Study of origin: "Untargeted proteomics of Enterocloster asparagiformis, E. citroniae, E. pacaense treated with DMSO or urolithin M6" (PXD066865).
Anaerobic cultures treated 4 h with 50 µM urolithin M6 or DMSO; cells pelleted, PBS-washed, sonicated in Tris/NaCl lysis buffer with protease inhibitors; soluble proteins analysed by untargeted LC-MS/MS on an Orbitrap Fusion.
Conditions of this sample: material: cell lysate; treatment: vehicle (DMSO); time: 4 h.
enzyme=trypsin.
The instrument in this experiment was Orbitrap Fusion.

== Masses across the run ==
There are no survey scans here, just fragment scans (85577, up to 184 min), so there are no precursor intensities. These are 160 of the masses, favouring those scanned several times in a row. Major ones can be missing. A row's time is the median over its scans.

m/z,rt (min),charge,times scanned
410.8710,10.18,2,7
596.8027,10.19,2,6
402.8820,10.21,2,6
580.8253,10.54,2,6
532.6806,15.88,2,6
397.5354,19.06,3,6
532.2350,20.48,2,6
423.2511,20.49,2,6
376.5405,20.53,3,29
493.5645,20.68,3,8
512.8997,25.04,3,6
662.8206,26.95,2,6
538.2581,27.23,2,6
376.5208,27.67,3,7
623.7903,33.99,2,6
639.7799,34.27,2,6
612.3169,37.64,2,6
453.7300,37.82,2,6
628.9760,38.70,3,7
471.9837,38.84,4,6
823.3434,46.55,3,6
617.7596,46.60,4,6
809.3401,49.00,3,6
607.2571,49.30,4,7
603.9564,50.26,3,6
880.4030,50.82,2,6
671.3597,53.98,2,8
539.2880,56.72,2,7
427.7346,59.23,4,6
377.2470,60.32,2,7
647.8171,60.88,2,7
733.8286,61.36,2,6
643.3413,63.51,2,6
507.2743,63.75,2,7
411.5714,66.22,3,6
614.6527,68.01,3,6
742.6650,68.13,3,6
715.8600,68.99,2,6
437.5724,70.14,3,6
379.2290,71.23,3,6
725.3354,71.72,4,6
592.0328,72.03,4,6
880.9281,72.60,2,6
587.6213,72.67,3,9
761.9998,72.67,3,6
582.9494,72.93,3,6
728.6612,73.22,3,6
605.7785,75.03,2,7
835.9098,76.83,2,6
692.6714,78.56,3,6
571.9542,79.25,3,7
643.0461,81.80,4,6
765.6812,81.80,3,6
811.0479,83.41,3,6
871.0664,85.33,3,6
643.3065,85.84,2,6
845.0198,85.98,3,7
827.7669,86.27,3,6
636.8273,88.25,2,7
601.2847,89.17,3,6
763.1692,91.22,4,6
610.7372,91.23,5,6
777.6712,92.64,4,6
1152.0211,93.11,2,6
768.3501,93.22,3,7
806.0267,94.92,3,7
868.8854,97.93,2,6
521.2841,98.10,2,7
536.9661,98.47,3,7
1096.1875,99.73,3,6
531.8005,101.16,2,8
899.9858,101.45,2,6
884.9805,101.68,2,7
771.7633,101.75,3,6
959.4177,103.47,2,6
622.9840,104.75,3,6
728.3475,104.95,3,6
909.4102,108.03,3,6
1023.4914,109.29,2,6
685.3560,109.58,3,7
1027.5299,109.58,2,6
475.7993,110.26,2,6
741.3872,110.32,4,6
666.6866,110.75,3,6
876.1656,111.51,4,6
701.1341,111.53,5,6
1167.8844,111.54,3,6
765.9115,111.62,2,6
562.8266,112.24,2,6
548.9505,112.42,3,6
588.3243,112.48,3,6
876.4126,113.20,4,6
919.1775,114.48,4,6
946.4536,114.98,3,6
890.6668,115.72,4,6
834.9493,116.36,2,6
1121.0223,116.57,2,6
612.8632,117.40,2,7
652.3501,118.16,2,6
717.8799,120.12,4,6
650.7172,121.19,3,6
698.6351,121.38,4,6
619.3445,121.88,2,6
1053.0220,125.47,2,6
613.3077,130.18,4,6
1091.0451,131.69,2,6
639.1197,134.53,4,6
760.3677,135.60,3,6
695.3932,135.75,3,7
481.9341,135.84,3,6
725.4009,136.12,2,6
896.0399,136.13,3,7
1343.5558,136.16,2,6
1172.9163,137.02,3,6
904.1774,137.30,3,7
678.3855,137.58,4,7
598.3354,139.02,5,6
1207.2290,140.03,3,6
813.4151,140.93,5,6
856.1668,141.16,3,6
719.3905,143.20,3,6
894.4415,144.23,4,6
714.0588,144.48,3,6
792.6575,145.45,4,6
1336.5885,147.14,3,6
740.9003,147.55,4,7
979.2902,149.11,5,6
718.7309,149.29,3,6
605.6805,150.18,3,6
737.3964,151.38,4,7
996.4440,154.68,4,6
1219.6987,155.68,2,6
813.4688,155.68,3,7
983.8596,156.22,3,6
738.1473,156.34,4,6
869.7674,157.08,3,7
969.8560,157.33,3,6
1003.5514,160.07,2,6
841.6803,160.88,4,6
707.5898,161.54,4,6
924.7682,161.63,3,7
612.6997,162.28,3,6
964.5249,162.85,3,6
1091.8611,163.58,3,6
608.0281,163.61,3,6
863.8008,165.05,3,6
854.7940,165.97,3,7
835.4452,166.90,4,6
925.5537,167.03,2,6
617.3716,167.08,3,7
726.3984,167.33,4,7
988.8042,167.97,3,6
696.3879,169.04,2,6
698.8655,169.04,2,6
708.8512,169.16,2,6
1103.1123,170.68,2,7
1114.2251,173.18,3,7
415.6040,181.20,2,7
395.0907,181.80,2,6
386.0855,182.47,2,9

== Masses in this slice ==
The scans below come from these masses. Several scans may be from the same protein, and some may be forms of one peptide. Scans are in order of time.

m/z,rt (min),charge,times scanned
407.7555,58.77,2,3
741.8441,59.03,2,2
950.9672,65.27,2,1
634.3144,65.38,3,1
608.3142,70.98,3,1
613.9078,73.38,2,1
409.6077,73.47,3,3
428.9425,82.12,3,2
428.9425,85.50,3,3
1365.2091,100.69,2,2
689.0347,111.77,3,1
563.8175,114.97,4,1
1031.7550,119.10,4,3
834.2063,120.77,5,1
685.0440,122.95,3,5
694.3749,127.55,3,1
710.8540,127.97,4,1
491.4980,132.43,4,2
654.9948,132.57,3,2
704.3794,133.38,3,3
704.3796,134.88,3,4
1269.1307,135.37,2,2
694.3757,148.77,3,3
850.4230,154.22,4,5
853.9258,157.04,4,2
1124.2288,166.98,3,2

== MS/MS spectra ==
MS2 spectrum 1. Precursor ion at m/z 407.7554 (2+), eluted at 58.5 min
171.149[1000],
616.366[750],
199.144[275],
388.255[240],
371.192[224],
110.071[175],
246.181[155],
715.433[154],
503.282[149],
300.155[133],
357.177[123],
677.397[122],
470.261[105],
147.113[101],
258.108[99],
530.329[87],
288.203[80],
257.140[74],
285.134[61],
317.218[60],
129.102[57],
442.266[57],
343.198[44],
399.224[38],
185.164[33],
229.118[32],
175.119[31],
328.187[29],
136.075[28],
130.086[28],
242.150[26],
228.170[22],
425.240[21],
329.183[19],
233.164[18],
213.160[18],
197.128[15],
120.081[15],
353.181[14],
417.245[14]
Top candidate: VVLDAAVK
Conf.: 99%
Close rivals: none
Source protein: a variant or close relative of Aldehyde-alcohol dehydrogenase (adhE, A0ABV1D561, Enterocloster hominis)
Marked peaks: 147.11 -> y1 | 246.18 -> y2 | 317.22 -> y3 | 388.26 -> y4 | 503.28 -> y5 | 616.37 -> y6 | 715.43 -> y7 | 199.14 -> b2 | 129.10 -> y1-H2O | 130.09 -> y1-NH3 | 228.17 -> y2-H2O | 171.15 -> a2 | 185.16 -> internal VL-CO | 213.16 -> internal VL | 229.12 -> internal LD | 242.15 -> internal AAV | 258.11 -> internal DAA | 300.16 -> internal LDA | 328.19 -> internal VLD | 357.18 -> internal DAAV | 371.19 -> internal LDAA | 399.22 -> internal VLDA

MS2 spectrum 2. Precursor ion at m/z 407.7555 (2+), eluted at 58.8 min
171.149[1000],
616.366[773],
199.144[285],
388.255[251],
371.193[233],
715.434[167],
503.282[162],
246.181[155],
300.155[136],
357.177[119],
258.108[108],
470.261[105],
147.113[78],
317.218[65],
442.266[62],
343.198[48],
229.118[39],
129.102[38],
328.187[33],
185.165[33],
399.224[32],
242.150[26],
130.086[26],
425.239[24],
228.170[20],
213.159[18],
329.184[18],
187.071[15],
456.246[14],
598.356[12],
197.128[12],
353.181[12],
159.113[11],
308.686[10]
The same precursor as scan 1 and at about the same time. Shared peaks include scan 1's b2, y1, y2, y3, y4, y5, y6 and y7.
Top candidate: VVLDAAVK
Conf.: 99%
Close rivals: none
Source protein: a variant or close relative of Aldehyde-alcohol dehydrogenase (adhE, A0ABV1D561, Enterocloster hominis)
Marked peaks: 147.11 -> y1 | 246.18 -> y2 | 317.22 -> y3 | 388.26 -> y4 | 503.28 -> y5 | 616.37 -> y6 | 308.69 -> y6(2+) | 715.43 -> y7 | 199.14 -> b2 | 129.10 -> y1-H2O | 130.09 -> y1-NH3 | 228.17 -> y2-H2O | 598.36 -> y6-H2O | 171.15 -> a2 | 185.17 -> internal VL-CO | 187.07 -> internal DA | 213.16 -> internal VL | 229.12 -> internal LD | 242.15 -> internal AAV | 258.11 -> internal DAA | 300.16 -> internal LDA | 328.19 -> internal VLD | 357.18 -> internal DAAV | 371.19 -> internal LDAA | 399.22 -> internal VLDA

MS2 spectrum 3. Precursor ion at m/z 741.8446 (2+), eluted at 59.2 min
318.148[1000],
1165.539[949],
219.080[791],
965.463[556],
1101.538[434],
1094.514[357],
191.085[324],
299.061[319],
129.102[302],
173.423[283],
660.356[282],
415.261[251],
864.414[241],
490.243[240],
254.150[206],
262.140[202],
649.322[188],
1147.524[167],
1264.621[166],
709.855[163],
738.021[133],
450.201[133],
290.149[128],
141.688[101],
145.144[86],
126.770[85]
Top candidate: M[Oxidation]AVAETGM[Oxidation]GIVEDK
Conf.: 99%
Close rivals: none
Source protein: a variant or close relative of Aldehyde-alcohol dehydrogenase (adhE, A0ABV1D561, Enterocloster hominis)
Marked peaks: 262.14 -> y2 | 660.36 -> y6 | 864.41 -> y8 | 965.46 -> y9 | 1094.51 -> y10 | 1165.54 -> y11 | 219.08 -> b2 | 318.15 -> b3 | 129.10 -> y1-H2O | 1101.54 -> y11-CH4SO | 1147.52 -> y11-H2O | 254.15 -> b3-CH4SO | 191.09 -> a2

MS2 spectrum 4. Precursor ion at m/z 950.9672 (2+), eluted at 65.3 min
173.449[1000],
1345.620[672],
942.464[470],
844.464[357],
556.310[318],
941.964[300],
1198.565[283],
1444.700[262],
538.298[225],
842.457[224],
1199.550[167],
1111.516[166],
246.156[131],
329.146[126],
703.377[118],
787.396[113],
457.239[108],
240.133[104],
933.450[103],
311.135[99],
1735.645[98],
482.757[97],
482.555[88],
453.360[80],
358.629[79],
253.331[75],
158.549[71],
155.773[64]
Top candidate: EAQKVFSTYTQEQVDK
Conf.: 90%
Close rivals: none
Source protein: a variant or close relative of Aldehyde-alcohol dehydrogenase (adhE, A0ABV1D561, Enterocloster hominis)
Marked peaks: 1111.52 -> y9 | 1198.57 -> y10 | 1345.62 -> y11 | 1444.70 -> y12 | 329.15 -> b3 | 457.24 -> b4 | 556.31 -> b5 | 703.38 -> b6 | 311.14 -> b3-H2O | 538.30 -> b5-H2O | 941.96 -> parent-H2O(2+) | 942.46 -> parent-NH3(2+)

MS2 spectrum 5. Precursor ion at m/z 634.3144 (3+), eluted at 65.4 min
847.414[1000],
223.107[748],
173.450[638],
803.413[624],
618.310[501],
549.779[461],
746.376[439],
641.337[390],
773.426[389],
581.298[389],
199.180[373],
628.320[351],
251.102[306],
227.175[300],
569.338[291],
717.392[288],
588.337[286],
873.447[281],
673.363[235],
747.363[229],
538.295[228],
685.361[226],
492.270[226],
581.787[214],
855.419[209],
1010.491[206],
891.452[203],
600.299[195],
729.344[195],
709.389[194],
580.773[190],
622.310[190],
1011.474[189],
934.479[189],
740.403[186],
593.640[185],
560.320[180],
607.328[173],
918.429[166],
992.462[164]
Top candidate: EAQKVFSTYTQEQVDK
Conf.: 90%
Close rivals: none
Source protein: a variant or close relative of Aldehyde-alcohol dehydrogenase (adhE, A0ABV1D561, Enterocloster hominis)
Marked peaks: 618.31 -> y5 | 746.38 -> y6 | 847.41 -> y7 | 1010.49 -> y8 | 891.45 -> b8 | 600.30 -> y5-H2O | 729.34 -> y6-NH3 | 992.46 -> y8-H2O | 538.30 -> b5-H2O | 685.36 -> b6-H2O | 873.45 -> b8-H2O | 628.32 -> parent-H2O(3+)

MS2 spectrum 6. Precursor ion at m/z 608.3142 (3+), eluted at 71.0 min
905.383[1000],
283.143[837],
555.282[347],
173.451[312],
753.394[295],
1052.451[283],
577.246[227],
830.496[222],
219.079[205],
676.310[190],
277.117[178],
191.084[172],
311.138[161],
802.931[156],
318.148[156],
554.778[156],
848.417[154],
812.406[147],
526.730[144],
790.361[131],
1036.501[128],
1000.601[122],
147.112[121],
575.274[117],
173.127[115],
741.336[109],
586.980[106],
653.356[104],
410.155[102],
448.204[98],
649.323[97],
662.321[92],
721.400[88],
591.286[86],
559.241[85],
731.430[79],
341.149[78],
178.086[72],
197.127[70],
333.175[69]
Relative to scan 3, this peptide measures about 340.25 Da heavier. Recurring here: scan 3's b2 and b3. Moved by the same mass: that scan's y6 to 1000.60 (y9 here).
Top candidate: M[Oxidation]AVAETGM[Oxidation]GIVEDKVIK
Conf.: 99%
Close rivals: none
Source protein: a variant or close relative of Aldehyde-alcohol dehydrogenase (adhE, A0ABV1D561, Enterocloster hominis)
Marked peaks: 147.11 -> y1 | 731.43 -> y6 | 830.50 -> y7 | 1000.60 -> y9 | 653.36 -> y12(2+) | 753.39 -> y14(2+) | 802.93 -> y15(2+) | 219.08 -> b2 | 318.15 -> b3 | 721.40 -> y14-CH4SO(2+) | 191.08 -> a2 | 586.98 -> parent-CH4SO(3+)

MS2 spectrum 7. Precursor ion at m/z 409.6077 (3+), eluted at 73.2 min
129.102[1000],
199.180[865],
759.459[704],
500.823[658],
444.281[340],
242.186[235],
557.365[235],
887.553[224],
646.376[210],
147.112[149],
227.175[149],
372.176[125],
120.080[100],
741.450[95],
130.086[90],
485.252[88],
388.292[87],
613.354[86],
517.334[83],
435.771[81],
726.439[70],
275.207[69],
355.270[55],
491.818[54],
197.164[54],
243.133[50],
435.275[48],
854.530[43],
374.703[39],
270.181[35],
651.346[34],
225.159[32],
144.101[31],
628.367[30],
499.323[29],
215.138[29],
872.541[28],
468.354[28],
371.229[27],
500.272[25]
Top candidate: LILKIEELKK
Conf.: 99%
Close rivals: none
Source protein: a variant or close relative of Aldehyde-alcohol dehydrogenase (adhE, A0ABV1D561, Enterocloster hominis)
Marked peaks: 147.11 -> y1 | 275.21 -> y2 | 388.29 -> y3 | 517.33 -> y4 | 646.38 -> y5 | 759.46 -> y6 | 887.55 -> y7 | 444.28 -> y7(2+) | 500.82 -> y8(2+) | 557.37 -> y9(2+) | 227.18 -> b2 | 468.35 -> b4 | 129.10 -> y1-H2O | 130.09 -> y1-NH3 | 499.32 -> y4-H2O | 628.37 -> y5-H2O | 741.45 -> y6-H2O | 371.23 -> y6-H2O(2+) | 435.28 -> y7-H2O(2+) | 435.77 -> y7-NH3(2+) | 491.82 -> y8-H2O(2+) | 199.18 -> a2 | 215.14 -> internal IE-CO | 242.19 -> internal LK | 243.13 -> internal IE | 355.27 -> internal ILK | 372.18 -> internal IEE | 500.27 -> internal KIEE

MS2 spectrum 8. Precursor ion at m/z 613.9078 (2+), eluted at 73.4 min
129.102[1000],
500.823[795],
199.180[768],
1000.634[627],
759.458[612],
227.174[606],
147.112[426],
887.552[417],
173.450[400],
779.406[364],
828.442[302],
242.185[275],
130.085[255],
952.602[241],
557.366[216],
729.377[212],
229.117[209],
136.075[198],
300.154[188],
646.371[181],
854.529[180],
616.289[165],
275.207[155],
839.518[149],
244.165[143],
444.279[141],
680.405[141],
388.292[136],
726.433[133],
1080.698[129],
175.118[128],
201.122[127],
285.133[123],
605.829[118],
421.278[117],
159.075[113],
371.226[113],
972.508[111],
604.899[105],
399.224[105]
Same neutral mass as scan 7, at another charge and at about the same time. Recurring here: that scan's y2, y3, y5, y6, y7, y7(2+), y8(2+) and y9(2+).
Top candidate: LILKIEELKK
Conf.: 99%
Close rivals: none
Source protein: a variant or close relative of Aldehyde-alcohol dehydrogenase (adhE, A0ABV1D561, Enterocloster hominis)
Marked peaks: 147.11 -> y1 | 275.21 -> y2 | 388.29 -> y3 | 646.37 -> y5 | 759.46 -> y6 | 887.55 -> y7 | 444.28 -> y7(2+) | 1000.63 -> y8 | 500.82 -> y8(2+) | 557.37 -> y9(2+) | 227.17 -> b2 | 839.52 -> b7 | 952.60 -> b8 | 1080.70 -> b9 | 129.10 -> y1-H2O | 130.09 -> y1-NH3 | 371.23 -> y6-H2O(2+) | 199.18 -> a2 | 604.90 -> parent-H2O(2+) | 242.19 -> internal LK

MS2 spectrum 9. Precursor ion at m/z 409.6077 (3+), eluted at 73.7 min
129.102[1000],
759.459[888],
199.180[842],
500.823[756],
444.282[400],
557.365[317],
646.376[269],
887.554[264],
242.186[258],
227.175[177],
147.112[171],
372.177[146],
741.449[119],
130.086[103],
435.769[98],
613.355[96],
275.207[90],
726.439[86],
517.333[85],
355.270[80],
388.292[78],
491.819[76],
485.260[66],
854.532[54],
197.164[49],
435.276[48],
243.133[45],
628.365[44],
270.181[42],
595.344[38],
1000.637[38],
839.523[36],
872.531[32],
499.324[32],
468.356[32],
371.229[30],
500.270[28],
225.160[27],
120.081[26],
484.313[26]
The same precursor as scan 7 and at about the same time. The peaks in common include that scan's y3, y4, y5, y6, y7, y7(2+), y8(2+) and y9(2+).
Top candidate: LILKIEELKK
Conf.: 99%
Close rivals: none
Source protein: a variant or close relative of Aldehyde-alcohol dehydrogenase (adhE, A0ABV1D561, Enterocloster hominis)
Marked peaks: 147.11 -> y1 | 275.21 -> y2 | 388.29 -> y3 | 517.33 -> y4 | 646.38 -> y5 | 759.46 -> y6 | 887.55 -> y7 | 444.28 -> y7(2+) | 1000.64 -> y8 | 500.82 -> y8(2+) | 557.37 -> y9(2+) | 227.18 -> b2 | 468.36 -> b4 | 839.52 -> b7 | 129.10 -> y1-H2O | 130.09 -> y1-NH3 | 499.32 -> y4-H2O | 628.37 -> y5-H2O | 741.45 -> y6-H2O | 371.23 -> y6-H2O(2+) | 435.28 -> y7-H2O(2+) | 435.77 -> y7-NH3(2+) | 491.82 -> y8-H2O(2+) | 199.18 -> a2 | 242.19 -> internal LK | 243.13 -> internal IE | 355.27 -> internal ILK | 372.18 -> internal IEE | 484.31 -> internal LKIE | 485.26 -> internal IEEL | 500.27 -> internal KIEE

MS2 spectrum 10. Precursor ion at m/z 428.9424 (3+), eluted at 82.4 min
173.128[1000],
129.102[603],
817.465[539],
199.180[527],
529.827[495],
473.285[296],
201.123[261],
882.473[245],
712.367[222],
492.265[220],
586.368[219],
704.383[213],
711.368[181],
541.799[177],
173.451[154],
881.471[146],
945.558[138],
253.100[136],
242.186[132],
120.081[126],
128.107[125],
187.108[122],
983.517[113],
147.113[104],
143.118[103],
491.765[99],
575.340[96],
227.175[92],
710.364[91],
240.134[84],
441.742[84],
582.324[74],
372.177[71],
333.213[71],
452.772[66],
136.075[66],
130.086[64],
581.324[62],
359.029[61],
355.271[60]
Relative to scan 7, this peptide measures about 58.00 Da heavier. The peaks in common include scan 7's b2 and y1. Moved by the same mass: scan 7's y2 to 333.21, y4 to 575.34, y5 to 704.38, y6 to 817.47, y7 to 945.56.
Top candidate: LILKIEELK[Carboxymethyl]K
Conf.: 75%
Close rivals: none
Source protein: a variant or close relative of Aldehyde-alcohol dehydrogenase (adhE, A0ABV1D561, Enterocloster hominis), if the peptide is right
Marked peaks: 147.11 -> y1 | 333.21 -> y2 | 575.34 -> y4 | 704.38 -> y5 | 817.47 -> y6 | 945.56 -> y7 | 473.29 -> y7(2+) | 529.83 -> y8(2+) | 586.37 -> y9(2+) | 227.18 -> b2 | 129.10 -> y1-H2O | 130.09 -> y1-NH3 | 199.18 -> a2 | 355.27 -> internal ILK | 372.18 -> internal IEE

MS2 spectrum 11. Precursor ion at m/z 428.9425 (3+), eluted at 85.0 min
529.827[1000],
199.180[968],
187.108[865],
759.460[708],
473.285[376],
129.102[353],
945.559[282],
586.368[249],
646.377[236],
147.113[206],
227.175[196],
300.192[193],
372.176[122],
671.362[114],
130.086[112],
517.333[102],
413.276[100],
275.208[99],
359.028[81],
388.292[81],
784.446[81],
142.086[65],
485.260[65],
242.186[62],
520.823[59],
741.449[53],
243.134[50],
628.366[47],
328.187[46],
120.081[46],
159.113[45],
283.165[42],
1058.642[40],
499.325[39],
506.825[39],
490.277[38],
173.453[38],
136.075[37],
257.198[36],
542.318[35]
Compared with scan 7, this peptide measures about 58.00 Da heavier. Recurring here: scan 7's b2, y1, y2, y3, y4, y5 and y6. Moved by the same mass, divided by the ion's charge: scan 7's y7 to 945.56, y7(2+) to 473.29, y8(2+) to 529.83, y9(2+) to 586.37.
Top candidate: LILK[Carboxymethyl]IEELKK
Conf.: 75%
Close rivals: none
Source protein: a variant or close relative of Aldehyde-alcohol dehydrogenase (adhE, A0ABV1D561, Enterocloster hominis), if the peptide is right
Marked peaks: 147.11 -> y1 | 275.21 -> y2 | 388.29 -> y3 | 517.33 -> y4 | 646.38 -> y5 | 759.46 -> y6 | 945.56 -> y7 | 473.29 -> y7(2+) | 1058.64 -> y8 | 529.83 -> y8(2+) | 586.37 -> y9(2+) | 227.18 -> b2 | 129.10 -> y1-H2O | 130.09 -> y1-NH3 | 257.20 -> y2-H2O | 499.33 -> y4-H2O | 628.37 -> y5-H2O | 741.45 -> y6-H2O | 520.82 -> y8-H2O(2+) | 199.18 -> a2 | 242.19 -> internal LK | 243.13 -> internal IE | 300.19 -> internal LK[Carboxymethyl] | 372.18 -> internal IEE | 413.28 -> internal ILK[Carboxymethyl] | 485.26 -> internal IEEL | 542.32 -> internal LK[Carboxymethyl]IE

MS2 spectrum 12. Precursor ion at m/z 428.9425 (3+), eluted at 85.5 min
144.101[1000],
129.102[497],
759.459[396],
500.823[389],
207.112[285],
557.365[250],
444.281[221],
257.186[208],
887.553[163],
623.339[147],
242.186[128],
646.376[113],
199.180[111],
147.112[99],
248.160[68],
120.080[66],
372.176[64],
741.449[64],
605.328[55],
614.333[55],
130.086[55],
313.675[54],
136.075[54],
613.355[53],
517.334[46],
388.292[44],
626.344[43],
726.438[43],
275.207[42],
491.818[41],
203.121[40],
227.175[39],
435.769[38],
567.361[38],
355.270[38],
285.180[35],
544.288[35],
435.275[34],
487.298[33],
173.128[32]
Top candidate: unassigned

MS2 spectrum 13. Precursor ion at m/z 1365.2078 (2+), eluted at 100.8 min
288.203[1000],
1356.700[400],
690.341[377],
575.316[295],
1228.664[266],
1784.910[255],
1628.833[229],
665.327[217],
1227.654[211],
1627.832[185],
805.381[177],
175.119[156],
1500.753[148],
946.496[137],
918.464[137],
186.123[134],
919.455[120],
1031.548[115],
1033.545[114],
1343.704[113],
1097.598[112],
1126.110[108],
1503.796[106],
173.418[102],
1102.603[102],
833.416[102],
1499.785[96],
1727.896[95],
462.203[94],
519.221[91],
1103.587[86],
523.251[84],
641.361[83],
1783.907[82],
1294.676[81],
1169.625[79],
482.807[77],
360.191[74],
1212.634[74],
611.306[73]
Top candidate: AAYSSGKPALGVGAGNTPVIIDDTADIR
Conf.: 99%
Close rivals: none
Source protein: a variant or close relative of Aldehyde-alcohol dehydrogenase (adhE, A0ABV1D561, Enterocloster hominis)
Marked peaks: 175.12 -> y1 | 288.20 -> y2 | 575.32 -> y5 | 690.34 -> y6 | 805.38 -> y7 | 918.46 -> y8 | 1031.55 -> y9 | 1227.65 -> y11 | 1499.79 -> y14 | 1627.83 -> y16 | 1783.91 -> y18 | 1212.63 -> y25(2+) | 665.33 -> b7 | 833.42 -> b9 | 946.50 -> b10 | 1102.60 -> b12 | 462.20 -> b5-H2O | 519.22 -> b6-H2O | 1356.70 -> parent-NH3(2+) | 186.12 -> internal GK | 1228.66 -> y11 13C | 1628.83 -> y16 13C

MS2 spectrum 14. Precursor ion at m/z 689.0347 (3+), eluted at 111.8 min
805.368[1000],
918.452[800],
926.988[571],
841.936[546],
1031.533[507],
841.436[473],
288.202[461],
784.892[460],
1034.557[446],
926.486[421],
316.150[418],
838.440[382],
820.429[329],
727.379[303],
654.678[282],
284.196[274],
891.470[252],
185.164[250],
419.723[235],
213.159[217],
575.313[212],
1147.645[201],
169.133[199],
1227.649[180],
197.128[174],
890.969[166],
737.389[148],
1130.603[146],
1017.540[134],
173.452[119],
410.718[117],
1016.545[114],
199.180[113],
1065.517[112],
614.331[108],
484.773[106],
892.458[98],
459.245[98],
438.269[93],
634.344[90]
Compared with scan 13, this peptide measures about 664.32 Da lighter. Shared peaks include that scan's y2, y5, y7, y8, y9 and y11.
Top candidate: PALGVGAGNTPVIIDDTADIR
Conf.: 99%
Close rivals: none
Source protein: a variant or close relative of Aldehyde-alcohol dehydrogenase (adhE, A0ABV1D561, Enterocloster hominis)
Marked peaks: 288.20 -> y2 | 575.31 -> y5 | 805.37 -> y7 | 918.45 -> y8 | 1031.53 -> y9 | 1130.60 -> y10 | 1227.65 -> y11 | 614.33 -> y11(2+) | 892.46 -> y18(2+) | 438.27 -> b5 | 737.39 -> b9 | 838.44 -> b10 | 1034.56 -> b12 | 1147.65 -> b13 | 820.43 -> b10-H2O | 1016.55 -> b12-H2O | 1017.54 -> b12-NH3 | 169.13 -> internal PV-CO | 185.16 -> internal VI-CO | 197.13 -> internal PV | 213.16 -> internal VI

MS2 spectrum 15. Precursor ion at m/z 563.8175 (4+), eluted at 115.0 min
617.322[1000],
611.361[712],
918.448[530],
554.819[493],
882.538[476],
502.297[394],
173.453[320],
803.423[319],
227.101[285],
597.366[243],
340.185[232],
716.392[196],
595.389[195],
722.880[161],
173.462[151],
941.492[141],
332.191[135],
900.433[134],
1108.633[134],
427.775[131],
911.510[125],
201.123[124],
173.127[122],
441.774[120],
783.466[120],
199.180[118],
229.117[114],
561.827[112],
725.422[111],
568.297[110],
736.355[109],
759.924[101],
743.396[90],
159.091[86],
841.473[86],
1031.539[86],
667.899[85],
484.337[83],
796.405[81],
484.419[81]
Top candidate: AKKIDQVVPEIIDSVDGLNAK
Conf.: 99%
Close rivals: none
Source protein: a variant or close relative of Aldehyde-alcohol dehydrogenase (adhE, A0ABV1D561, Enterocloster hominis)
Marked peaks: 332.19 -> y3 | 502.30 -> y5 | 617.32 -> y6 | 716.39 -> y7 | 803.42 -> y8 | 918.45 -> y9 | 1031.54 -> y10 | 783.47 -> b7 | 882.54 -> b8 | 441.77 -> b8(2+) | 1108.63 -> b10 | 554.82 -> b10(2+) | 611.36 -> b11(2+) | 667.90 -> b12(2+) | 725.42 -> b13(2+) | 201.12 -> y2-NH3 | 900.43 -> y9-H2O | 759.92 -> b14-H2O(2+) | 227.10 -> internal PE | 229.12 -> internal ID | 340.19 -> internal PEI | 568.30 -> internal PEIID

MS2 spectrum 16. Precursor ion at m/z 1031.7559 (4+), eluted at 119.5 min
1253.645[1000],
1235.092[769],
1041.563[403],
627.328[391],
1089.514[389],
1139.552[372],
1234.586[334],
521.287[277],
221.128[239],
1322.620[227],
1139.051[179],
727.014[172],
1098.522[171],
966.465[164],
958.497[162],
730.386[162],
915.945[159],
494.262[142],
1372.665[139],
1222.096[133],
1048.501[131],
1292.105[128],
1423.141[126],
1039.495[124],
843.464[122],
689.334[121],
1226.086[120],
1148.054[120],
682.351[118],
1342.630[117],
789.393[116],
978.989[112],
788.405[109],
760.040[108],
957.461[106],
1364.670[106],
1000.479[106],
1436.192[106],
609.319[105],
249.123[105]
Top candidate: NGYTHVITDRLNEM[Oxidation]GLTYTVFSDVQPDPTLANAQAGAK
Conf.: 60%
Close rivals: none
Source protein: a variant or close relative of Aldehyde-alcohol dehydrogenase (adhE, A0ABV1D561, Enterocloster hominis), if the peptide is right
Marked peaks: 730.39 -> y8 | 843.46 -> y9 | 1041.56 -> y11 | 521.29 -> y11(2+) | 1253.65 -> y13 | 627.33 -> y13(2+) | 915.95 -> b16(2+) | 966.47 -> b17(2+) | 1098.52 -> b19(2+) | 1148.05 -> b20(2+) | 1322.62 -> b23(2+) | 1436.19 -> b25(2+) | 1364.67 -> y14-NH3 | 682.35 -> y14-H2O(2+) | 789.39 -> y16-H2O(2+) | 1139.55 -> b10-H2O | 957.46 -> b17-H2O(2+) | 1039.50 -> b18-NH3(2+) | 1089.51 -> b19-H2O(2+) | 1139.05 -> b20-H2O(2+)

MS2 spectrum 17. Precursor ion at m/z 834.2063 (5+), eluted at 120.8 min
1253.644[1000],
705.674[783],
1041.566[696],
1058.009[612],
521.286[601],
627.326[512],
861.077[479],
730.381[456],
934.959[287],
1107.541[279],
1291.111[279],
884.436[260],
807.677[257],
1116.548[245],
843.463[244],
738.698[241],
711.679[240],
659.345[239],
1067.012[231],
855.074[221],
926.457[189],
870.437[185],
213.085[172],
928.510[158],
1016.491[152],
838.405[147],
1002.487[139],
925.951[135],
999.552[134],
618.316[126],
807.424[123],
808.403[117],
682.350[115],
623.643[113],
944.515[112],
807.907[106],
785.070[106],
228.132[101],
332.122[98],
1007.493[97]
Top candidate: [Carbamyl]-NGYTHVITDRLNEM[Oxidation]GLTYTVFSDVQPDPTLANAQAGAK
Conf.: 25%
Close rivals: none
Source protein: a variant or close relative of Aldehyde-alcohol dehydrogenase (adhE, A0ABV1D561, Enterocloster hominis), if the peptide is right
Marked peaks: 659.35 -> y7 | 730.38 -> y8 | 843.46 -> y9 | 944.52 -> y10 | 1041.57 -> y11 | 521.29 -> y11(2+) | 1253.64 -> y13 | 627.33 -> y13(2+) | 618.32 -> y13-H2O(2+) | 682.35 -> y14-H2O(2+)

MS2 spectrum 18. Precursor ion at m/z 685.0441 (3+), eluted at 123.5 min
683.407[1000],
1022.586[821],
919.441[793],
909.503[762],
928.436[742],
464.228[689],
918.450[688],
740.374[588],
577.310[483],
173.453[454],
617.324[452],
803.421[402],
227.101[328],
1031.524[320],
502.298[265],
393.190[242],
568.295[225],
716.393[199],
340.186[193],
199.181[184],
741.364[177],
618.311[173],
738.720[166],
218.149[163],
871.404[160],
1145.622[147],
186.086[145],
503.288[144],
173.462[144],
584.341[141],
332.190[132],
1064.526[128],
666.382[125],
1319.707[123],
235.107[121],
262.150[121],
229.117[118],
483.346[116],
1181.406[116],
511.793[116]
Relative to scan 15, the neutral mass is about 199.13 Da lighter. Recurring here: that scan's y3, y5, y6, y7, y8, y9 and y10. Moved by the same mass, divided by the ion's charge: that scan's b7 to 584.34 (b5 here), b8 to 683.41 (b6 here), b10 to 909.50 (b8 here), b11(2+) to 511.79 (b9(2+) here).
Top candidate: KIDQVVPEIIDSVDGLNAK
Conf.: 99%
Close rivals: none
Source protein: a variant or close relative of Aldehyde-alcohol dehydrogenase (adhE, A0ABV1D561, Enterocloster hominis)
Marked peaks: 218.15 -> y2 | 332.19 -> y3 | 502.30 -> y5 | 617.32 -> y6 | 716.39 -> y7 | 803.42 -> y8 | 918.45 -> y9 | 1031.52 -> y10 | 584.34 -> b5 | 683.41 -> b6 | 909.50 -> b8 | 1022.59 -> b9 | 511.79 -> b9(2+) | 340.19 -> b3-NH3 | 666.38 -> b6-NH3 | 503.29 -> b9-NH3(2+) | 1319.71 -> b12-H2O | 186.09 -> internal NA | 227.10 -> internal PE | 229.12 -> internal ID | 568.30 -> internal PEIID

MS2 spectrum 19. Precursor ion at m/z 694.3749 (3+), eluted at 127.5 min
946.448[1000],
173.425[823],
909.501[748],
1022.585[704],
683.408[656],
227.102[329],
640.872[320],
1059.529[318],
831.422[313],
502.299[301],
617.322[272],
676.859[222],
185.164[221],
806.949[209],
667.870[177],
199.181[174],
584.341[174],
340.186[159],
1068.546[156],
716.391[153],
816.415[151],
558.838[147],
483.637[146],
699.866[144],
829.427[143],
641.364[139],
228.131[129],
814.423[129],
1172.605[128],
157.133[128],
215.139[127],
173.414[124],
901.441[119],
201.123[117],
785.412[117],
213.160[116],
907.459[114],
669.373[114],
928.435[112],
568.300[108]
Relative to scan 18, the neutral mass is about 27.99 Da heavier. The peaks in common include that scan's b5, b6, b8, b9, y5, y6 and y7. Shifted by that mass: scan 18's y8 to 831.42, y9 to 946.45, y10 to 1059.53.
Top candidate: KIDQVVPEIIDS[Formyl]VDGLNAK
Conf.: 90%
Close rivals: none
Source protein: a variant or close relative of Aldehyde-alcohol dehydrogenase (adhE, A0ABV1D561, Enterocloster hominis)
Marked peaks: 502.30 -> y5 | 617.32 -> y6 | 716.39 -> y7 | 831.42 -> y8 | 946.45 -> y9 | 1059.53 -> y10 | 1172.61 -> y11 | 699.87 -> y13(2+) | 584.34 -> b5 | 683.41 -> b6 | 909.50 -> b8 | 1022.59 -> b9 | 201.12 -> y2-NH3 | 928.44 -> y9-H2O | 340.19 -> b3-NH3 | 227.10 -> internal PE | 568.30 -> internal PEIID

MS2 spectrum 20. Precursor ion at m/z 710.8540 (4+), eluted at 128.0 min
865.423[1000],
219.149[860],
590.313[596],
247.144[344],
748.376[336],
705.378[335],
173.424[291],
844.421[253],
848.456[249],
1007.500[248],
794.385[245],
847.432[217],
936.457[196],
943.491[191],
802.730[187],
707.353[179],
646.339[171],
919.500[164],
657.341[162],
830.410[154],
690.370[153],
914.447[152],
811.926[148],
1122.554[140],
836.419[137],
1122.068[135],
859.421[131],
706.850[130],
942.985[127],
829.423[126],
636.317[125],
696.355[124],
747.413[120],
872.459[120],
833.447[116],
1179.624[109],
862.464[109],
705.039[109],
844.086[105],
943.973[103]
Top candidate: VFSTYTQEQVDKIFFAAASAADKM[Oxidation]R
Conf.: 99%
Close rivals: none
Source protein: a variant or close relative of Aldehyde-alcohol dehydrogenase (adhE, A0ABV1D561, Enterocloster hominis)
Marked peaks: 636.32 -> y5 | 707.35 -> y6 | 794.39 -> y7 | 865.42 -> y8 | 936.46 -> y9 | 1007.50 -> y10 | 829.42 -> y15(2+) | 942.99 -> y17(2+) | 1122.07 -> y20(2+) | 748.38 -> y20(3+) | 802.73 -> y21(3+) | 836.42 -> y22(3+) | 914.45 -> y24(3+) | 247.14 -> b2 | 872.46 -> y9-CH4SO | 943.49 -> y10-CH4SO | 943.97 -> b16-H2O(2+) | 219.15 -> a2

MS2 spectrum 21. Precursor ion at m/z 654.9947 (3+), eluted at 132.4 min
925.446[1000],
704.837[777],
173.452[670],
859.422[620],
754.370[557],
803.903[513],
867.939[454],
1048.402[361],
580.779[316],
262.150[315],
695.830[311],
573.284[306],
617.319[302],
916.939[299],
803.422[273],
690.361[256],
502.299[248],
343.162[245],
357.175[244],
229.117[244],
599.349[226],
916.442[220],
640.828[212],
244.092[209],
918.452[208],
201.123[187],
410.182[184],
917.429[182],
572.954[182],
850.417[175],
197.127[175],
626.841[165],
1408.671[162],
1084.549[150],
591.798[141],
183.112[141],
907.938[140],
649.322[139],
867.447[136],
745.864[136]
Relative to scan 18, this peptide measures about 90.15 Da lighter. The peaks in common include that scan's y5, y6, y8 and y9.
Top candidate: IDQVVPEIIDSVDGLNAK and a calcium ion in place of two protons (+37.947 Da), position not fixed by the fragments
Conf.: 90%
Close rivals: none
Source protein: a variant or close relative of Aldehyde-alcohol dehydrogenase (adhE, A0ABV1D561, Enterocloster hominis)
Marked peaks: 502.30 -> y5 | 617.32 -> y6 | 803.42 -> y8 | 918.45 -> y9 | 1408.67 -> y13 | 704.84 -> y13(2+) | 754.37 -> y14(2+) | 803.90 -> y15(2+) | 867.94 -> y16(2+) | 925.45 -> y17(2+) | 229.12 -> b2 | 357.18 -> b3 | 695.83 -> y13-H2O(2+) | 745.86 -> y14-NH3(2+) | 859.42 -> y16-NH3(2+) | 916.44 -> y17-H2O(2+) | 916.94 -> y17-NH3(2+) | 201.12 -> a2 | 649.32 -> parent-NH3(3+) | 197.13 -> internal VP | 244.09 -> internal DQ | 343.16 -> internal DQV

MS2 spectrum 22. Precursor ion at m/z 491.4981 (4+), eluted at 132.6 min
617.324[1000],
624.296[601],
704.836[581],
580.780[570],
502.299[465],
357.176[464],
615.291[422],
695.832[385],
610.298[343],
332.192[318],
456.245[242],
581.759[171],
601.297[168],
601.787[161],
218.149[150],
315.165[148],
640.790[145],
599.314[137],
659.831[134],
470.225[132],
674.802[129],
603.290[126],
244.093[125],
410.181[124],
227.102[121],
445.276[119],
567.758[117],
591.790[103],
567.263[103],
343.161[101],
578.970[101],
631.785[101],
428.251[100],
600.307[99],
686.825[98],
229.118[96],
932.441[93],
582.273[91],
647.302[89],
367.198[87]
Same neutral mass as scan 21, at another charge and at about the same time. Shared peaks include that scan's b2, b3, y5, y6 and y13(2+).
Top candidate: IDQVVPEIIDSVDGLNAK plus a calcium ion in place of two protons (+37.947 Da), site not determined
Conf.: 90%
Close rivals: none
Source protein: a variant or close relative of Aldehyde-alcohol dehydrogenase (adhE, A0ABV1D561, Enterocloster hominis)
Marked peaks: 218.15 -> y2 | 332.19 -> y3 | 445.28 -> y4 | 502.30 -> y5 | 617.32 -> y6 | 704.84 -> y13(2+) | 229.12 -> b2 | 357.18 -> b3 | 456.25 -> b4 | 932.44 -> b8 | 315.17 -> y3-NH3 | 428.25 -> y4-NH3 | 599.31 -> y6-H2O | 647.30 -> y12-H2O(2+) | 695.83 -> y13-H2O(2+) | 244.09 -> internal DQ | 343.16 -> internal DQV

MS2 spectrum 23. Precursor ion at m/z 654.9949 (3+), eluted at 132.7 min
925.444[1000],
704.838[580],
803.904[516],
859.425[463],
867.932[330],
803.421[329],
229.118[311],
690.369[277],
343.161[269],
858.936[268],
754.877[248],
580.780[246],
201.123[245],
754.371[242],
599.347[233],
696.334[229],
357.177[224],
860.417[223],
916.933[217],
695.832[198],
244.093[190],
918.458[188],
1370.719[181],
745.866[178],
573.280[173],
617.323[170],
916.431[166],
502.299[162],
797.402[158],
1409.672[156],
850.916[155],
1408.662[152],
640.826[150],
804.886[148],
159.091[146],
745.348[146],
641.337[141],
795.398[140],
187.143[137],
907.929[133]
The same neutral mass as scan 22, at another charge and at about the same time. Recurring here: scan 22's b2, b3, y5, y6 and y13(2+).
Top candidate: IDQVVPEIIDSVDGLNAK, carrying a calcium ion in place of two protons (+37.947 Da) at an undetermined site
Conf.: 90%
Close rivals: none
Source protein: a variant or close relative of Aldehyde-alcohol dehydrogenase (adhE, A0ABV1D561, Enterocloster hominis)
Marked peaks: 502.30 -> y5 | 617.32 -> y6 | 803.42 -> y8 | 918.46 -> y9 | 1408.66 -> y13 | 704.84 -> y13(2+) | 754.37 -> y14(2+) | 803.90 -> y15(2+) | 867.93 -> y16(2+) | 925.44 -> y17(2+) | 229.12 -> b2 | 357.18 -> b3 | 695.83 -> y13-H2O(2+) | 745.87 -> y14-NH3(2+) | 795.40 -> y15-NH3(2+) | 858.94 -> y16-H2O(2+) | 859.43 -> y16-NH3(2+) | 916.43 -> y17-H2O(2+) | 916.93 -> y17-NH3(2+) | 201.12 -> a2 | 244.09 -> internal DQ | 343.16 -> internal DQV | 696.33 -> y13-H2O(2+) 13C | 754.88 -> y14(2+) 13C | 1409.67 -> y13 13C

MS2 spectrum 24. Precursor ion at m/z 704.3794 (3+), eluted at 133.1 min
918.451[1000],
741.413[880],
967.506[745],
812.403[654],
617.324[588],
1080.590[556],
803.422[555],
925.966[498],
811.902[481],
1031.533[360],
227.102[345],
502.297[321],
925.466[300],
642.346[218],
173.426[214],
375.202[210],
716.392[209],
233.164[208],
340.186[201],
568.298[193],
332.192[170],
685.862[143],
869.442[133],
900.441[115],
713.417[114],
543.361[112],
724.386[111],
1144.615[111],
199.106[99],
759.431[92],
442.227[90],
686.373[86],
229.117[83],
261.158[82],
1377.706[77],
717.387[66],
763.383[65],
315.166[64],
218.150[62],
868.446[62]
Relative to scan 18, the neutral mass is about 58.01 Da heavier. The peaks in common include that scan's y2, y3, y5, y6, y7, y8, y9 and y10. Shifted by that mass: that scan's b5 to 642.35, b6 to 741.41, b8 to 967.51, b9 to 1080.59.
Top candidate: K[Carboxymethyl]IDQVVPEIIDSVDGLNAK
Conf.: 65%
Close rivals: none
Source protein: a variant or close relative of Aldehyde-alcohol dehydrogenase (adhE, A0ABV1D561, Enterocloster hominis), if the peptide is right
Marked peaks: 218.15 -> y2 | 332.19 -> y3 | 502.30 -> y5 | 617.32 -> y6 | 716.39 -> y7 | 803.42 -> y8 | 918.45 -> y9 | 1031.53 -> y10 | 1144.62 -> y11 | 685.86 -> y13(2+) | 642.35 -> b5 | 741.41 -> b6 | 967.51 -> b8 | 1080.59 -> b9 | 315.17 -> y3-NH3 | 900.44 -> y9-H2O | 199.11 -> b3-H2O(2+) | 724.39 -> b6-NH3 | 713.42 -> a6 | 227.10 -> internal PE | 229.12 -> internal ID | 340.19 -> internal PEI | 442.23 -> internal DQVV | 568.30 -> internal PEIID

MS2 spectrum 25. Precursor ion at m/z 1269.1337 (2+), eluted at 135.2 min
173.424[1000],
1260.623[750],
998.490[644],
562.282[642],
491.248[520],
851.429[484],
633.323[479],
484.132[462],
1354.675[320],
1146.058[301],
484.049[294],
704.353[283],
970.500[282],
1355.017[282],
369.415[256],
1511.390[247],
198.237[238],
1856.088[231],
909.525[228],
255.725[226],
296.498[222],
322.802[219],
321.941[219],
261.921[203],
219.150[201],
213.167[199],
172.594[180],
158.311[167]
Against scan 20, the neutral mass is about 303.13 Da lighter. Shifted by that mass, divided by the ion's charge: scan 20's y7 to 491.25 (y5 here), y8 to 562.28 (y6 here), y9 to 633.32 (y7 here), y10 to 704.35 (y8 here), y20(2+) to 970.50 (y18(2+) here).
Top candidate: VFSTYTQEQVDKIFFAAASAADK
Conf.: 90%
Close rivals: none
Source protein: a variant or close relative of Aldehyde-alcohol dehydrogenase (adhE, A0ABV1D561, Enterocloster hominis)
Marked peaks: 491.25 -> y5 | 562.28 -> y6 | 633.32 -> y7 | 704.35 -> y8 | 851.43 -> y9 | 998.49 -> y10 | 1354.68 -> y13 | 970.50 -> y18(2+) | 1146.06 -> y21(2+) | 219.15 -> a2 | 1260.62 -> parent-NH3(2+)

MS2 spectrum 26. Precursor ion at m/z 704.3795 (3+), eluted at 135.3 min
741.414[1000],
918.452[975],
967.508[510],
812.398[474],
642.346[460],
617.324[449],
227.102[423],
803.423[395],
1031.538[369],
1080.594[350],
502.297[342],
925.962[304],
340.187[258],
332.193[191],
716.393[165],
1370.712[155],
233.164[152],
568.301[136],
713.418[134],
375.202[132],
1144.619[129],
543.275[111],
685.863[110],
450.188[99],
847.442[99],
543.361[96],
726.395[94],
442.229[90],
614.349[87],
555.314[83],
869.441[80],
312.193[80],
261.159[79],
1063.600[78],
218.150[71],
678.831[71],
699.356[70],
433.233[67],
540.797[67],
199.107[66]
Relative to scan 18, this peptide measures about 58.01 Da heavier. The peaks in common include scan 18's y2, y3, y5, y6, y7, y8, y9 and y10. Moved by the same mass, divided by the ion's charge: that scan's b5 to 642.35, b6 to 741.41, b8 to 967.51, b9 to 1080.59, b9(2+) to 540.80.
Top candidate: K[Carboxymethyl]IDQVVPEIIDSVDGLNAK
Conf.: 65%
Close rivals: none
Source protein: a variant or close relative of Aldehyde-alcohol dehydrogenase (adhE, A0ABV1D561, Enterocloster hominis), if the peptide is right
Marked peaks: 218.15 -> y2 | 332.19 -> y3 | 502.30 -> y5 | 617.32 -> y6 | 716.39 -> y7 | 803.42 -> y8 | 918.45 -> y9 | 1031.54 -> y10 | 1144.62 -> y11 | 1370.71 -> y13 | 685.86 -> y13(2+) | 543.28 -> b4 | 642.35 -> b5 | 741.41 -> b6 | 967.51 -> b8 | 1080.59 -> b9 | 540.80 -> b9(2+) | 726.40 -> y14-H2O(2+) | 199.11 -> b3-H2O(2+) | 614.35 -> a5 | 713.42 -> a6 | 227.10 -> internal PE | 340.19 -> internal PEI | 442.23 -> internal DQVV | 568.30 -> internal PEIID

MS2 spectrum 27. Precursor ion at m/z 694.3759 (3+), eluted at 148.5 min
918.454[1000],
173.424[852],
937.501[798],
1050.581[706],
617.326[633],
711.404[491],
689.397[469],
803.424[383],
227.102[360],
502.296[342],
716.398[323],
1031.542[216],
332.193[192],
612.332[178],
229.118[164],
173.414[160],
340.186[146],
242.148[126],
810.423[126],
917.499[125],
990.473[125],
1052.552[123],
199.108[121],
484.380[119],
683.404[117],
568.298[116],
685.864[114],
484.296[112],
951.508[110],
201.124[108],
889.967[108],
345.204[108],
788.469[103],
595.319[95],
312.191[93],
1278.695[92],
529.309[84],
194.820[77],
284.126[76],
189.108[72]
The same precursor as scan 19, but 21 min later. A modification may sit on another residue here, which would move the fragments between the two sites. The peaks in common include scan 19's y5, y6 and y7.
Top candidate: [Formyl]-KIDQVVPEIIDSVDGLNAK
Conf.: 50%
Close rivals: none
Source protein: a variant or close relative of Aldehyde-alcohol dehydrogenase (adhE, A0ABV1D561, Enterocloster hominis), if the peptide is right
Marked peaks: 332.19 -> y3 | 502.30 -> y5 | 617.33 -> y6 | 716.40 -> y7 | 803.42 -> y8 | 918.45 -> y9 | 1031.54 -> y10 | 685.86 -> y13(2+) | 612.33 -> b5 | 711.40 -> b6 | 937.50 -> b8 | 1050.58 -> b9 | 1278.70 -> b11 | 201.12 -> y2-NH3 | 810.42 -> b15-NH3(2+) | 683.40 -> a6 | 199.11 -> internal PE-CO | 227.10 -> internal PE | 229.12 -> internal ID | 340.19 -> internal PEI | 568.30 -> internal PEIID

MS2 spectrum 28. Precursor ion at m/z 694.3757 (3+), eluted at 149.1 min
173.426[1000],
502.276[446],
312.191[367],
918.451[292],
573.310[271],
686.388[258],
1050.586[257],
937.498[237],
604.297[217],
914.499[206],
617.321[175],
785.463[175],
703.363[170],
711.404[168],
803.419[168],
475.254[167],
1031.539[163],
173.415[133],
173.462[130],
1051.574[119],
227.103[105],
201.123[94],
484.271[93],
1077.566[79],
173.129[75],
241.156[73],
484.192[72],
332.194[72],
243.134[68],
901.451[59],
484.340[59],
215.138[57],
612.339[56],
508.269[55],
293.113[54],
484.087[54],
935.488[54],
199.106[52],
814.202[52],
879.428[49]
Top candidate: unknown

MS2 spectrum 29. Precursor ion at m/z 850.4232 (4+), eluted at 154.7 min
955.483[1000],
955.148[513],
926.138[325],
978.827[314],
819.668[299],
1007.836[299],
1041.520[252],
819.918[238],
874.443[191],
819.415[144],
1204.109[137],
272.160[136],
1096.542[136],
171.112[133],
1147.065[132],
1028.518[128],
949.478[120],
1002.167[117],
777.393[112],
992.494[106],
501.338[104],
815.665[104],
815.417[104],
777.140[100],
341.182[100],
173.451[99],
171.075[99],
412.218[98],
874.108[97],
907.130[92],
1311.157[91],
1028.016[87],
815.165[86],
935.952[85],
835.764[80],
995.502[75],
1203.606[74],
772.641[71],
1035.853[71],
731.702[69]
Top candidate: GLTSAS[Formyl]GVDVLVHSLEAYASVM[Oxidation]ATDYTDGLALK
Conf.: 15%
Close rivals: GLTSASGVDVLVHS[Formyl]LEAYASVM[Oxidation]ATDYTDGLALK (prob. 5%); GLTSASGVDVLVHSLEAYAS[Formyl]VM[Oxidation]ATDYTDGLALK (prob. 5%)
The peaks do not settle the modification site.
Source protein: a variant or close relative of Aldehyde-alcohol dehydrogenase (adhE, A0ABV1D561, Enterocloster hominis), if the peptide is right
Marked peaks, assuming the first: 501.34 -> y5 | 995.50 -> y9 | 1096.54 -> y10 | 171.11 -> b2 | 272.16 -> b3 | 1028.52 -> b11 | 341.18 -> b4-H2O | 412.22 -> b5-H2O

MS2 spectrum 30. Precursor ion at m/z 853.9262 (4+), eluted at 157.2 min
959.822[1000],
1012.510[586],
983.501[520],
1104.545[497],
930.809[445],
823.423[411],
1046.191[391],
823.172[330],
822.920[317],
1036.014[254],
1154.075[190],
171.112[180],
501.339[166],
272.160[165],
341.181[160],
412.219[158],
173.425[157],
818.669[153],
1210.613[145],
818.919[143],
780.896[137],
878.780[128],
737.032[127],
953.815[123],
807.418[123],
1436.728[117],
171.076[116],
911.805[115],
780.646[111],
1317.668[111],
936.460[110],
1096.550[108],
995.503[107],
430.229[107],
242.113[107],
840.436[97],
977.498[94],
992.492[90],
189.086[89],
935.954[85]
Top candidate: no peptide assigned

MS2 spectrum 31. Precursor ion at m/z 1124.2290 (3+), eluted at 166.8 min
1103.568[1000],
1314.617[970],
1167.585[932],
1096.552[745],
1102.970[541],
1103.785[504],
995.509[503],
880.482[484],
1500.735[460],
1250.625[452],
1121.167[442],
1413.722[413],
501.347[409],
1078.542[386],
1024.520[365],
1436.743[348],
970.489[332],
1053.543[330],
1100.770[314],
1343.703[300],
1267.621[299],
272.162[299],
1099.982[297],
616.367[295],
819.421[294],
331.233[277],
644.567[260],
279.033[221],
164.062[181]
Top candidate: GLTSASGVDVLVHSLEAYASVM[Oxidation]ATDYTDGLALK
Conf.: 90%
Close rivals: none
Source protein: a variant or close relative of Aldehyde-alcohol dehydrogenase (adhE, A0ABV1D561, Enterocloster hominis)
Marked peaks: 331.23 -> y3 | 501.35 -> y5 | 616.37 -> y6 | 880.48 -> y8 | 995.51 -> y9 | 1096.55 -> y10 | 1167.59 -> y11 | 1314.62 -> y12 | 1500.74 -> y14 | 272.16 -> b3 | 1078.54 -> y10-H2O | 1250.63 -> y12-CH4SO | 970.49 -> b20-H2O(2+)

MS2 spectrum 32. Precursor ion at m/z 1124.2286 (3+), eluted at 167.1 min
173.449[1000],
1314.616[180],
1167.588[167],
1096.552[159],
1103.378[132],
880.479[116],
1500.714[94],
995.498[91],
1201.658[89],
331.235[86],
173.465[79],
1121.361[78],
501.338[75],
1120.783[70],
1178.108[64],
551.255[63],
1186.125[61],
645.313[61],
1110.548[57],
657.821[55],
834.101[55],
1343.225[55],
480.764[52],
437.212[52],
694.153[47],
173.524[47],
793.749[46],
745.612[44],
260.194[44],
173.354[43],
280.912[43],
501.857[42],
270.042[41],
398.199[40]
The same precursor as scan 31 and at about the same time. Shared peaks include that scan's y3, y5, y8, y9, y10, y11, y12 and y14.
Top candidate: GLTSASGVDVLVHSLEAYASVM[Oxidation]ATDYTDGLALK
Conf.: 90%
Close rivals: none
Source protein: a variant or close relative of Aldehyde-alcohol dehydrogenase (adhE, A0ABV1D561, Enterocloster hominis)
Marked peaks: 260.19 -> y2 | 331.24 -> y3 | 501.34 -> y5 | 880.48 -> y8 | 995.50 -> y9 | 1096.55 -> y10 | 1167.59 -> y11 | 1314.62 -> y12 | 657.82 -> y12(2+) | 1500.71 -> y14

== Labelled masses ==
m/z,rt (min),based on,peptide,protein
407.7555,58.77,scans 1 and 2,VVLDAAVK,a variant or close relative of adhE
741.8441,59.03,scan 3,M[Oxidation]AVAETGM[Oxidation]GIVEDK,a variant or close relative of adhE
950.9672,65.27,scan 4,EAQKVFSTYTQEQVDK,a variant or close relative of adhE
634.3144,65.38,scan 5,EAQKVFSTYTQEQVDK,a variant or close relative of adhE
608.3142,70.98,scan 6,M[Oxidation]AVAETGM[Oxidation]GIVEDKVIK,a variant or close relative of adhE
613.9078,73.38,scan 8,LILKIEELKK,a variant or close relative of adhE
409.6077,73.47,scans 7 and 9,LILKIEELKK,a variant or close relative of adhE
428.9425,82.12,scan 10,LILKIEELK[Carboxymethyl]K (uncertain),"a variant or close relative of adhE, if the peptide is right"
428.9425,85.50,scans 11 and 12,LILK[Carboxymethyl]IEELKK (uncertain),"a variant or close relative of adhE, if the peptide is right"
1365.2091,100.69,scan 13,AAYSSGKPALGVGAGNTPVIIDDTADIR,a variant or close relative of adhE
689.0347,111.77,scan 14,PALGVGAGNTPVIIDDTADIR,a variant or close relative of adhE
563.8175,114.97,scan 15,AKKIDQVVPEIIDSVDGLNAK,a variant or close relative of adhE
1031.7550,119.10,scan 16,NGYTHVITDRLNEM[Oxidation]GLTYTVFSDVQPDPTLANAQAGAK (uncertain),"a variant or close relative of adhE, if the peptide is right"
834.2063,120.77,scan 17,[Carbamyl]-NGYTHVITDRLNEM[Oxidation]GLTYTVFSDVQPDPTLANAQAGAK (only a guess),"a variant or close relative of adhE, if the peptide is right"
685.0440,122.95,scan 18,KIDQVVPEIIDSVDGLNAK,a variant or close relative of adhE
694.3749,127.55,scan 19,KIDQVVPEIIDS[Formyl]VDGLNAK,a variant or close relative of adhE
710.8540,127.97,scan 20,VFSTYTQEQVDKIFFAAASAADKM[Oxidation]R,a variant or close relative of adhE
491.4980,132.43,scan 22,IDQVVPEIIDSVDGLNAK with a calcium ion in place of two protons (+37.947 Da) (unlocalised),a variant or close relative of adhE
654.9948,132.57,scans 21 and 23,"IDQVVPEIIDSVDGLNAK plus a calcium ion in place of two protons (+37.947 Da), site not determined",a variant or close relative of adhE
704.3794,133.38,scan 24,K[Carboxymethyl]IDQVVPEIIDSVDGLNAK (uncertain),"a variant or close relative of adhE, if the peptide is right"
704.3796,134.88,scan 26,K[Carboxymethyl]IDQVVPEIIDSVDGLNAK (uncertain),"a variant or close relative of adhE, if the peptide is right"
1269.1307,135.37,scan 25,VFSTYTQEQVDKIFFAAASAADK,a variant or close relative of adhE
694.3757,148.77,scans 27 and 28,[Formyl]-KIDQVVPEIIDSVDGLNAK (uncertain),"a variant or close relative of adhE, if the peptide is right"
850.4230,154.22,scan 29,GLTSAS[Formyl]GVDVLVHSLEAYASVM[Oxidation]ATDYTDGLALK (only a guess),"a variant or close relative of adhE, if the peptide is right"
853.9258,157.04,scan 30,unassigned,-
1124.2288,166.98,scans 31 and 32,GLTSASGVDVLVHSLEAYASVM[Oxidation]ATDYTDGLALK,a variant or close relative of adhE

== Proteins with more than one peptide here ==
- Scans 1, 2, 3, 4, 5, 6, 7, 8, 9, 13, 14, 15, 18, 19, 20, 21, 22, 23, 25, 31 and 32: 13 peptides of Aldehyde-alcohol dehydrogenase (adhE, A0ABV1D561, Enterocloster hominis) or of its close relatives. Scans 10, 11, 16, 17, 24, 26, 27 and 29 may belong here too.